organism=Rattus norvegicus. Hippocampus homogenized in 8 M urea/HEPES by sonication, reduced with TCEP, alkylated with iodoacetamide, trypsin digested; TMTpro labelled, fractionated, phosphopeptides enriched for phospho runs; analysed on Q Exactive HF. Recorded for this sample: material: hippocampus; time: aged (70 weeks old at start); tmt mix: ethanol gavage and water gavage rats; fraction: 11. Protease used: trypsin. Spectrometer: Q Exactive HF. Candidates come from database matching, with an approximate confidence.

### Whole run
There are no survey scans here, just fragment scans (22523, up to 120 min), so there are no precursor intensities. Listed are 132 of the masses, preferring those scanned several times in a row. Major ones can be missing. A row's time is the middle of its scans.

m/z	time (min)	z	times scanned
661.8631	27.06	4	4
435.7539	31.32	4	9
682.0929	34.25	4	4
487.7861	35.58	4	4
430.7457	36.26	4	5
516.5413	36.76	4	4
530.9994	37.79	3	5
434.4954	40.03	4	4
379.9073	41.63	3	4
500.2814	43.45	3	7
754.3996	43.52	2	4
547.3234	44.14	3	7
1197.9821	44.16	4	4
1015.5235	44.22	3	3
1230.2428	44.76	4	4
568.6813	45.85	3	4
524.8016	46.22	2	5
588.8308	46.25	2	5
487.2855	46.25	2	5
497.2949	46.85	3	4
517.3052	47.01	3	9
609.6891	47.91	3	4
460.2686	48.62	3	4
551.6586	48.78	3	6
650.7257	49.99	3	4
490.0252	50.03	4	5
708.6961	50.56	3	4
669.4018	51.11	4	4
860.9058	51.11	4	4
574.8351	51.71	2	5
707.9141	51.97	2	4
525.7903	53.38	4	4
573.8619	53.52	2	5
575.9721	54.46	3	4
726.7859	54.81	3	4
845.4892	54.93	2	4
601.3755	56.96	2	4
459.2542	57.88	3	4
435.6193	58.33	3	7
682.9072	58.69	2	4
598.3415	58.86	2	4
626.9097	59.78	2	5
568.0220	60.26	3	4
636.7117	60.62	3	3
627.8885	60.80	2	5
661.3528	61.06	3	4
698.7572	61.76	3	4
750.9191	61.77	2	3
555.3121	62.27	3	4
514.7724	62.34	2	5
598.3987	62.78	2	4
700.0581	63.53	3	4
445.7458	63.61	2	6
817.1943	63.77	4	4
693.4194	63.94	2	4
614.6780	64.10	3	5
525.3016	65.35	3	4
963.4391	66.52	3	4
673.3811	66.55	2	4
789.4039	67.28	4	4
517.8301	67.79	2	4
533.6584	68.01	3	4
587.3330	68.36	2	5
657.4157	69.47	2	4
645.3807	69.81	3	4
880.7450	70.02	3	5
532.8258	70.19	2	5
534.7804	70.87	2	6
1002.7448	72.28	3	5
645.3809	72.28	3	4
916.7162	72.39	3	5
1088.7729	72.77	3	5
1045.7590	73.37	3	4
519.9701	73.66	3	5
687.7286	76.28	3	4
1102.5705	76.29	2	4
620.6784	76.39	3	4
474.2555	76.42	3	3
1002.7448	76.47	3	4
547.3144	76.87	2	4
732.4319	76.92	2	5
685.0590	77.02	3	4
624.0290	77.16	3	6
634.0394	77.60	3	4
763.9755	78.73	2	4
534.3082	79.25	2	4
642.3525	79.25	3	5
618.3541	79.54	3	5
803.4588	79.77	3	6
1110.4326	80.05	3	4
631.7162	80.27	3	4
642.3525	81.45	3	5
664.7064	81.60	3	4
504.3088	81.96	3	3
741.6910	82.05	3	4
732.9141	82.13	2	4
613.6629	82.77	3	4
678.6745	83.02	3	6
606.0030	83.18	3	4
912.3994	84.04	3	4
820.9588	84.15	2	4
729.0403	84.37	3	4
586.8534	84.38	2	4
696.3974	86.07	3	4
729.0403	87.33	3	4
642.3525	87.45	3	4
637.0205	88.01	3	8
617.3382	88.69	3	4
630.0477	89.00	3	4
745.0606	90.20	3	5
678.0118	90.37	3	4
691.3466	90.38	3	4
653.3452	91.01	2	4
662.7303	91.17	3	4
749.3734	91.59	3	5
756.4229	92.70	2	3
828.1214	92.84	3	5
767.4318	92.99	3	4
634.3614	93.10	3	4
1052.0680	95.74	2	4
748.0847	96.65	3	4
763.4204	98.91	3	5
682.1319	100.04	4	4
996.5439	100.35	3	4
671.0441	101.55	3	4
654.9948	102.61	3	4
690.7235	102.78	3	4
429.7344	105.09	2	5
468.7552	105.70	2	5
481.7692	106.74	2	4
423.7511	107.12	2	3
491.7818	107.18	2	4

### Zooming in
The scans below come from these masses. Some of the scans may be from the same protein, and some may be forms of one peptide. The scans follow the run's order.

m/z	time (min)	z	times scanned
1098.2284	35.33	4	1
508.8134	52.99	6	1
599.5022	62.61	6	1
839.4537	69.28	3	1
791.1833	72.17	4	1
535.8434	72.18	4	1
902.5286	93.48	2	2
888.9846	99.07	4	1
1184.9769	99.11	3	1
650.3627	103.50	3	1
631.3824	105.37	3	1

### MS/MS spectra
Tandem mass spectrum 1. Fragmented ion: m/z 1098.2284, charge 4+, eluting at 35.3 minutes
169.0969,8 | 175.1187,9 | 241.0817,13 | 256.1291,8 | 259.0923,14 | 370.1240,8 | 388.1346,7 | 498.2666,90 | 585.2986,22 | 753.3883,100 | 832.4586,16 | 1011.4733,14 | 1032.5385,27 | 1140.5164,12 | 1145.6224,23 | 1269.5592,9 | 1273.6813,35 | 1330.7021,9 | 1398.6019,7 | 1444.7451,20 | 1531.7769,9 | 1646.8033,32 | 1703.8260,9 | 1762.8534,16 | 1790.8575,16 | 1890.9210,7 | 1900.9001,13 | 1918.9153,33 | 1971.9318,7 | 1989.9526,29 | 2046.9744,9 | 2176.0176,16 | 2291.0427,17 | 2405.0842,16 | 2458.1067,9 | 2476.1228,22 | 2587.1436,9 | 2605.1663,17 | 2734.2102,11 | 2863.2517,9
Explained peaks:
ion	m/z
y1+	175.1187
y4+	498.2666
y5+	585.2986
y7+	753.3883
y9+	1011.4733
y10+	1140.5164
y11+	1269.5592
y12+	1398.6019
b4+	832.4586
b6+	1032.5385
b7+	1145.6224
b8+	1273.6813
b9+	1330.7021
b10+	1444.7451
b11+	1531.7769
b12+	1646.8033
b13+	1703.8260
b14+	1790.8575
b15+	1918.9153
b16+	1989.9526
b17+	2046.9744
b18+	2176.0176
b19+	2291.0427
b20+	2405.0842
b21+	2476.1228
b22+	2605.1663
b23+	2734.2102
b24+	2863.2517
b15-H2O+	1900.9001
b16-H2O+	1971.9318
b21-H2O+	2458.1067
b22-H2O+	2587.1436
a14+	1762.8534
a15+	1890.9210
internal PA	169.0969
internal EE-H2O	241.0817
internal PAS	256.1291
internal EE	259.0923
internal EEE-H2O	370.1240
internal EEE	388.1346
Interpretation: [TMTpro]-RQQDAEIQGNSDGSQAGEDNAEEEEEEEEEPASPPER (near certain, 99%)

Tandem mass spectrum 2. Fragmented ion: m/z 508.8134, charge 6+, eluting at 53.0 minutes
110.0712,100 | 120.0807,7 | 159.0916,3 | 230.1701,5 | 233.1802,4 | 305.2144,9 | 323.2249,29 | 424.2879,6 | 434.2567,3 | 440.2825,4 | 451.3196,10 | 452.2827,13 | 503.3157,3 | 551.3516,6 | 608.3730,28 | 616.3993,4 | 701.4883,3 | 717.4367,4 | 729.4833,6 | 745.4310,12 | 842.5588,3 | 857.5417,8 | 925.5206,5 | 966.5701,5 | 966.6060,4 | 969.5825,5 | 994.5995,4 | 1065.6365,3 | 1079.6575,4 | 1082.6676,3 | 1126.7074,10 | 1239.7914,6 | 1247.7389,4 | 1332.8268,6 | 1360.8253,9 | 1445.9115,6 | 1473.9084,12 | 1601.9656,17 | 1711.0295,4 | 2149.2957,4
Explained peaks:
ion	m/z
y1+	451.3196
y6+	1332.8268
y10++	1065.6365
b1+	434.2567
imm(H)	110.0712
imm(F)	120.0807
whole tag	305.2144
Interpretation: [TMTpro]-EAVSILK[TMTpro]AFM[Oxidation]TK[TMTpro]NPHK[TMTpro] via the M+1 peak (toss-up, 40%)

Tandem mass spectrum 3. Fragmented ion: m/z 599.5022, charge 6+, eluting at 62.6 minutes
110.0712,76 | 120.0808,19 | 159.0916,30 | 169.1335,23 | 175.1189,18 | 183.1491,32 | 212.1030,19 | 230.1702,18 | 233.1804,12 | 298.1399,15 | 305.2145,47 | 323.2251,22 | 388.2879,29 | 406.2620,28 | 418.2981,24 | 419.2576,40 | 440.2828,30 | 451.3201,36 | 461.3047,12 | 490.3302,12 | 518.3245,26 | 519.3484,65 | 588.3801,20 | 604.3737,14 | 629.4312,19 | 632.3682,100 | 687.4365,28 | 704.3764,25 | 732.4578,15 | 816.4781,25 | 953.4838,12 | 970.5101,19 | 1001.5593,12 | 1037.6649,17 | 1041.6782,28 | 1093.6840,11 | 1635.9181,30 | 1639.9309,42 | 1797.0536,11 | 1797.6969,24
Explained peaks:
ion	m/z
y1+	451.3201
y2+	588.3801
b1+	406.2620
b2+	519.3484
b4+	687.4365
b5+	816.4781
b7+	1001.5593
internal PAE	298.1399
internal PVK[TMTpro]	629.4312
imm(H)	110.0712
whole tag	305.2145
Interpretation: [TMTpro]-TIPAEANIPIPVK[TMTpro]PDMVMM[Oxidation]HGHHK[TMTpro] (toss-up, 50%); else [TMTpro]-TIPAEANIPIPVK[TMTpro]PDMVM[Oxidation]MHGHHK[TMTpro] (long shot, 30%); else [TMTpro]-TIPAEANIPIPVK[TMTpro]PDM[Oxidation]VMMHGHHK[TMTpro] (long shot, 10%)

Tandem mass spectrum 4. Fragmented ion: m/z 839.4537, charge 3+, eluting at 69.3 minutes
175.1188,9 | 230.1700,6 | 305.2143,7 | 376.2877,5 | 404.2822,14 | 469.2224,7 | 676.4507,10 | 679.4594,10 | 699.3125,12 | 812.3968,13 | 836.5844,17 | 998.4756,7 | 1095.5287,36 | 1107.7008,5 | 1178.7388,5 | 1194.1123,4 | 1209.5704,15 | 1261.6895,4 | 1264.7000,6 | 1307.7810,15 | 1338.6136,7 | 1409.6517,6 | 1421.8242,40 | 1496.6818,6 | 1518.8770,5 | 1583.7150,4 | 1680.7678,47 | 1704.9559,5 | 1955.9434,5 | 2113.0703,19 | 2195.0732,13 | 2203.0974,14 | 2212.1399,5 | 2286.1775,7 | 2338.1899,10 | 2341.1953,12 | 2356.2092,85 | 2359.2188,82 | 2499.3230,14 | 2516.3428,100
Explained peaks:
ion	m/z
y1+	175.1188
y3+	469.2224
y5+	699.3125
y6+	812.3968
y7+	998.4756
y8+	1095.5287
y9+	1209.5704
y10+	1338.6136
y11+	1409.6517
y12+	1496.6818
y13+	1583.7150
y14+	1680.7678
y15+	2113.0703
b1+	404.2822
b2+	836.5844
b5+	1107.7008
b6+	1178.7388
b7+	1307.7810
b8+	1421.8242
b9+	1518.8770
b10+	1704.9559
a1+	376.2877
precursor+	2516.3428
whole tag	305.2143
Interpretation: [TMTpro]-VK[TMTpro]PSSAENPWLTEYMR (near certain, 99%)

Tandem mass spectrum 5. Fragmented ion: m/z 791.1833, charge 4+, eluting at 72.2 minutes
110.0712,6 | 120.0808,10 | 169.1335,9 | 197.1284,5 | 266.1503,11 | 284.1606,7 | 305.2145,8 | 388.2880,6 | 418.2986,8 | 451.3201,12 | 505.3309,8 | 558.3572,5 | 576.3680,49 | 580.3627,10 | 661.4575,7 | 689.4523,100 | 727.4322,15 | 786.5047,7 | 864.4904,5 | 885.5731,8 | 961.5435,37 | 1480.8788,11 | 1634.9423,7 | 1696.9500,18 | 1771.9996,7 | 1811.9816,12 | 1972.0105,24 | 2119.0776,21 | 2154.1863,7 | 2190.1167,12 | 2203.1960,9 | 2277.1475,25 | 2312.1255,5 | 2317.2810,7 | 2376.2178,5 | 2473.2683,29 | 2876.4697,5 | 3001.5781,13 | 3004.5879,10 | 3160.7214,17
Explained peaks:
ion	m/z
y1+	451.3201
y2+	580.3627
y3+	727.4322
y4+	864.4904
y5+	961.5435
y7+	1480.8788
y9+	1696.9500
y10+	1811.9816
y11+	1972.0105
y12+	2119.0776
y13+	2190.1167
y14+	2277.1475
y15+	2376.2178
y16+	2473.2683
b1+	418.2986
b2+	505.3309
b3+	576.3680
b4+	689.4523
b5+	786.5047
b6+	885.5731
b3-H2O+	558.3572
a4+	661.4575
internal PV-CO	169.1335
internal PV	197.1284
internal PVS-H2O	266.1503
internal PVS	284.1606
imm(H)	110.0712
imm(F)	120.0808
whole tag	305.2145
Interpretation: [TMTpro]-LSAIPVSAFC[Carbamidomethyl]DSESK[TMTpro]PHFEK[TMTpro] (near certain, 99%)

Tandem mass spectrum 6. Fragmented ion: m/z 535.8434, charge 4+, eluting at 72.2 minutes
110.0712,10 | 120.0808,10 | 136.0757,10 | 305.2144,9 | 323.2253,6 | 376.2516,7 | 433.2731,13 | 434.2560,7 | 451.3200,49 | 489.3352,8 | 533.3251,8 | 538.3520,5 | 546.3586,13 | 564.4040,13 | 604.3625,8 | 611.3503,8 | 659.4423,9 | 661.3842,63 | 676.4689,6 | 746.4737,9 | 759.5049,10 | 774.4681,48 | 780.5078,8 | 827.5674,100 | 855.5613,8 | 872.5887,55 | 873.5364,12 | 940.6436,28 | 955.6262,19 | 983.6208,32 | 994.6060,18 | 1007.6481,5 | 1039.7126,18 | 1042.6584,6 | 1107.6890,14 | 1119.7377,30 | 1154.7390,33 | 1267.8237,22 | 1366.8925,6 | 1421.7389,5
Explained peaks:
ion	m/z
y1+	451.3200
y3+	940.6436
y4+	1039.7126
y5+	1154.7390
y6+	1267.8237
y7+	1366.8925
b1+	434.2560
b2+	533.3251
b3+	604.3625
b4+	661.3842
b5+	774.4681
b6+	873.5364
a5+	746.4737
whole tag	305.2144
Interpretation: [TMTpro]-EVAGIVLDVGK[TMTpro]K[TMTpro] (near certain, 99%)

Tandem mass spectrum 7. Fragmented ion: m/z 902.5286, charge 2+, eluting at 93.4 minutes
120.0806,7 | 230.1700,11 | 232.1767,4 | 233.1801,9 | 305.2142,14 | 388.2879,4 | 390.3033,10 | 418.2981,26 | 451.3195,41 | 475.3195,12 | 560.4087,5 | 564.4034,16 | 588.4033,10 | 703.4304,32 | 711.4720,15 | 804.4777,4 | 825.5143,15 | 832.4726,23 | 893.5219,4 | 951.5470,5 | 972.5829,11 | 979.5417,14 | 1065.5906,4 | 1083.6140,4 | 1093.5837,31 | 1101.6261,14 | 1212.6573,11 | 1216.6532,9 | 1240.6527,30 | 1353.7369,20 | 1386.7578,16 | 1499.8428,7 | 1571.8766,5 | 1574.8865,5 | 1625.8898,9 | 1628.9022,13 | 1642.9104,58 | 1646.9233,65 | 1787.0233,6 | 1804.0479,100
Explained peaks:
ion	m/z
y1+	451.3195
y2+	564.4034
y3+	711.4720
y4+	825.5143
y5+	972.5829
y6+	1101.6261
y7+	1216.6532
y9+	1386.7578
b1+	418.2981
b2+	475.3195
b3+	588.4033
b4+	703.4304
b5+	832.4726
b6+	979.5417
b7+	1093.5837
b8+	1240.6527
b9+	1353.7369
y6-H2O+	1083.6140
a1+	390.3033
a3+	560.4087
a5+	804.4777
a6+	951.5470
a7+	1065.5906
a8+	1212.6573
precursor-H2O++	893.5219
precursor+	1804.0479
imm(F)	120.0806
whole tag	305.2142
Interpretation: [TMTpro]-LGLDEFNFIK[TMTpro] (near certain, 99%)

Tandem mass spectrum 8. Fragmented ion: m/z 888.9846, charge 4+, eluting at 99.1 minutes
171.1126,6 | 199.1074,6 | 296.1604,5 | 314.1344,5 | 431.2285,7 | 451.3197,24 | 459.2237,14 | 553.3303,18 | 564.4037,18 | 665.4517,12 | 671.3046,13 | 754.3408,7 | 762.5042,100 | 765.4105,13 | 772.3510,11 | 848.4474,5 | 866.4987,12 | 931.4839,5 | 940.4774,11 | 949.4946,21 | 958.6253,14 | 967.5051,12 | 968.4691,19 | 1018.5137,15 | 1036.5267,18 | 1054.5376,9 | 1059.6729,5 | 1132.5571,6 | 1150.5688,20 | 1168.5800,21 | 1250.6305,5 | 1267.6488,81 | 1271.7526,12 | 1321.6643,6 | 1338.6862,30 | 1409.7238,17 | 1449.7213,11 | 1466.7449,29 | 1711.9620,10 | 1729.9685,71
Explained peaks:
ion	m/z
y1+	451.3197
y2+	564.4037
y3+	665.4517
y4+	762.5042
y6+	958.6253
y7+	1059.6729
y9+	1271.7526
y13+	1729.9685
b2+	553.3303
b4+	765.4105
b6+	967.5051
b7+	1054.5376
b8+	1168.5800
b9+	1267.6488
b10+	1338.6862
b11+	1409.7238
b12+	1466.7449
y13-H2O+	1711.9620
b5-H2O+	848.4474
b6-H2O+	949.4946
b7-H2O+	1036.5267
b8-H2O+	1150.5688
b9-NH3+	1250.6305
b10-NH3+	1321.6643
b12-NH3+	1449.7213
internal VA	171.1126
internal TP	199.1074
internal PPT	296.1604
internal TPD	314.1344
internal PPTY	459.2237
internal PPTYPD	671.3046
Interpretation: [TMTpro]-FTPDTTSNVAAGMLIPPTYPDTPVPTLK[TMTpro] (near certain, 99%)

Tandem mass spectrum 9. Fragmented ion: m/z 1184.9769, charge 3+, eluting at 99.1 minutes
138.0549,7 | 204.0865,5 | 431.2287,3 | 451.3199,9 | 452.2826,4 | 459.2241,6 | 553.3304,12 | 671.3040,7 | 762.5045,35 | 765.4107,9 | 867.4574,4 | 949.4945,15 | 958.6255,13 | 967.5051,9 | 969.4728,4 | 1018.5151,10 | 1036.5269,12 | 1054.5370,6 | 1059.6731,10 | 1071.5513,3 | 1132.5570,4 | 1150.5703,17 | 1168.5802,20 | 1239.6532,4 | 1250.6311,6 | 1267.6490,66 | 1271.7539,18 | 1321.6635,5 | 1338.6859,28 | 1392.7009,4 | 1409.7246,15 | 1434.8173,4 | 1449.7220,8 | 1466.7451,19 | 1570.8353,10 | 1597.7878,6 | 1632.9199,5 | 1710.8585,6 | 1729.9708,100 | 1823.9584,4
Same neutral mass as scan 8, in a different charge state and at about the same time. The peaks in common include that scan's b11+, b12+, y1+, y4+, y6+, y7+, y9+ and y13+.
Explained peaks:
ion	m/z
y1+	451.3199
y4+	762.5045
y6+	958.6255
y7+	1059.6731
y9+	1271.7539
y10+	1434.8173
y12+	1632.9199
y13+	1729.9708
b1+	452.2826
b2+	553.3304
b4+	765.4107
b6+	967.5051
b7+	1054.5370
b8+	1168.5802
b9+	1267.6490
b10+	1338.6859
b11+	1409.7246
b12+	1466.7451
b13+	1597.7878
b14+	1710.8585
b15+	1823.9584
b6-H2O+	949.4945
b7-H2O+	1036.5269
b8-H2O+	1150.5703
b9-NH3+	1250.6311
b10-NH3+	1321.6635
b11-NH3+	1392.7009
b12-NH3+	1449.7220
a9+	1239.6532
internal PPTY	459.2241
internal PPTYPD	671.3040
Interpretation: [TMTpro]-FTPDTTSNVAAGMLIPPTYPDTPVPTLK[TMTpro] (near certain, 99%)

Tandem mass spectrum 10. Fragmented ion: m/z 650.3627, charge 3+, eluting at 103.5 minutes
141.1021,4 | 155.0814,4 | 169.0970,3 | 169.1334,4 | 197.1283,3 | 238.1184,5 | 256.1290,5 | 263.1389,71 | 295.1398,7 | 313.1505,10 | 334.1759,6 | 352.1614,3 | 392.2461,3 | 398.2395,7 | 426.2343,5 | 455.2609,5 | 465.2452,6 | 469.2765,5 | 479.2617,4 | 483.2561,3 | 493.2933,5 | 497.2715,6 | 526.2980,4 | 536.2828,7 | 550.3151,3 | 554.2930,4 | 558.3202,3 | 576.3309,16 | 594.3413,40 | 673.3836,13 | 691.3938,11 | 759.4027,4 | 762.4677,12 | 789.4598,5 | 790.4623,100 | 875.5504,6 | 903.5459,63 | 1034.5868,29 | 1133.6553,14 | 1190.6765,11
Explained peaks:
ion	m/z
y2+	263.1389
y3+	334.1759
y8+	759.4027
b1+	392.2461
b2+	493.2933
b3+	594.3413
b4+	691.3938
b5+	790.4623
b6+	903.5459
b7+	1034.5868
b8+	1133.6553
b9+	1190.6765
b3-H2O+	576.3309
b4-H2O+	673.3836
a5+	762.4677
a6+	875.5504
internal AP-CO	141.1021
internal GP	155.0814
internal AP	169.0970
internal PV-CO	169.1334
internal PV	197.1283
internal PGT-H2O	238.1184
internal PGT	256.1290
internal GPGT	313.1505
internal PGTGI	426.2343
internal PGTGIA	497.2715
Interpretation: [TMTpro]-STTPVIMVGPGTGIAPF (near certain, 99%)

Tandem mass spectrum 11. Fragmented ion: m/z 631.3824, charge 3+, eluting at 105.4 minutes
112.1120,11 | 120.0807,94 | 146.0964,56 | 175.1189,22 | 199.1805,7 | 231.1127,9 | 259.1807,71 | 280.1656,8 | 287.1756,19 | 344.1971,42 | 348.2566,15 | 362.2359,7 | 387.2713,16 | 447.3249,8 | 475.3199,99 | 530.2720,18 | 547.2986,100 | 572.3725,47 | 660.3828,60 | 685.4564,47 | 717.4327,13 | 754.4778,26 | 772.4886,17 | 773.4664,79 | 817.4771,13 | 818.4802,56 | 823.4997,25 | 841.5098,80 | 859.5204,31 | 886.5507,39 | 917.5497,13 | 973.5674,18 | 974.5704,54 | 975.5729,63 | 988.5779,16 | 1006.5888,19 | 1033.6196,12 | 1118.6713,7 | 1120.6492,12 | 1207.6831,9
Explained peaks:
ion	m/z
y1+	175.1189
y4+	547.2986
y5+	660.3828
y6+	773.4664
y7+	886.5507
y8+	1033.6196
y9+	1120.6492
y10+	1207.6831
b1+	362.2359
b2+	475.3199
b3+	572.3725
b4+	685.4564
b5+	772.4886
b6+	859.5204
b7+	1006.5888
y4-NH3+	530.2720
b5-H2O+	754.4778
b6-H2O+	841.5098
b7-H2O+	988.5779
a2+	447.3249
imm(F)	120.0807
Interpretation: [TMTpro]-GLPLSSFLILPFQR (near certain, 99%)

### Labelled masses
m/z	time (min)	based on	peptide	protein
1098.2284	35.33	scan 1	[TMTpro]-RQQDAEIQGNSDGSQAGEDNAEEEEEEEEEPASPPER	Ngef
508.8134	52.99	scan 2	[TMTpro]-EAVSILK[TMTpro]AFM[Oxidation]TK[TMTpro]NPHK[TMTpro] via the M+1 peak (only a guess)	Prkce, if the peptide is right
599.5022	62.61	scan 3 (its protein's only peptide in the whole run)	[TMTpro]-TIPAEANIPIPVK[TMTpro]PDMVMM[Oxidation]HGHHK[TMTpro] (site uncertain)	Pam (rests on one peptide)
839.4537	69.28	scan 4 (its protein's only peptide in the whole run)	[TMTpro]-VK[TMTpro]PSSAENPWLTEYMR	Ccsap (rests on one peptide)
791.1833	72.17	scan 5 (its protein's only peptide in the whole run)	[TMTpro]-LSAIPVSAFC[Carbamidomethyl]DSESK[TMTpro]PHFEK[TMTpro]	Kat3 (rests on one peptide)
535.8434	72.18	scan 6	[TMTpro]-EVAGIVLDVGK[TMTpro]K[TMTpro]	Cryzl1
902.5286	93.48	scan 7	[TMTpro]-LGLDEFNFIK[TMTpro]	Prkce
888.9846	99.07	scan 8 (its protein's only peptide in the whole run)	[TMTpro]-FTPDTTSNVAAGMLIPPTYPDTPVPTLK[TMTpro]	Ddo (rests on one peptide)
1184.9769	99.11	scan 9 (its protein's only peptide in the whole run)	[TMTpro]-FTPDTTSNVAAGMLIPPTYPDTPVPTLK[TMTpro]	Ddo (rests on one peptide)
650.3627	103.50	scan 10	[TMTpro]-STTPVIMVGPGTGIAPF	Por
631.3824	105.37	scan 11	[TMTpro]-GLPLSSFLILPFQR	Ngef

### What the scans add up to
- Scans 1 and 11: 2 peptides of Ephexin-1 (Ngef, Q5BKC9). These scans cover residues 188-224 and 393-406 of its 701 residues.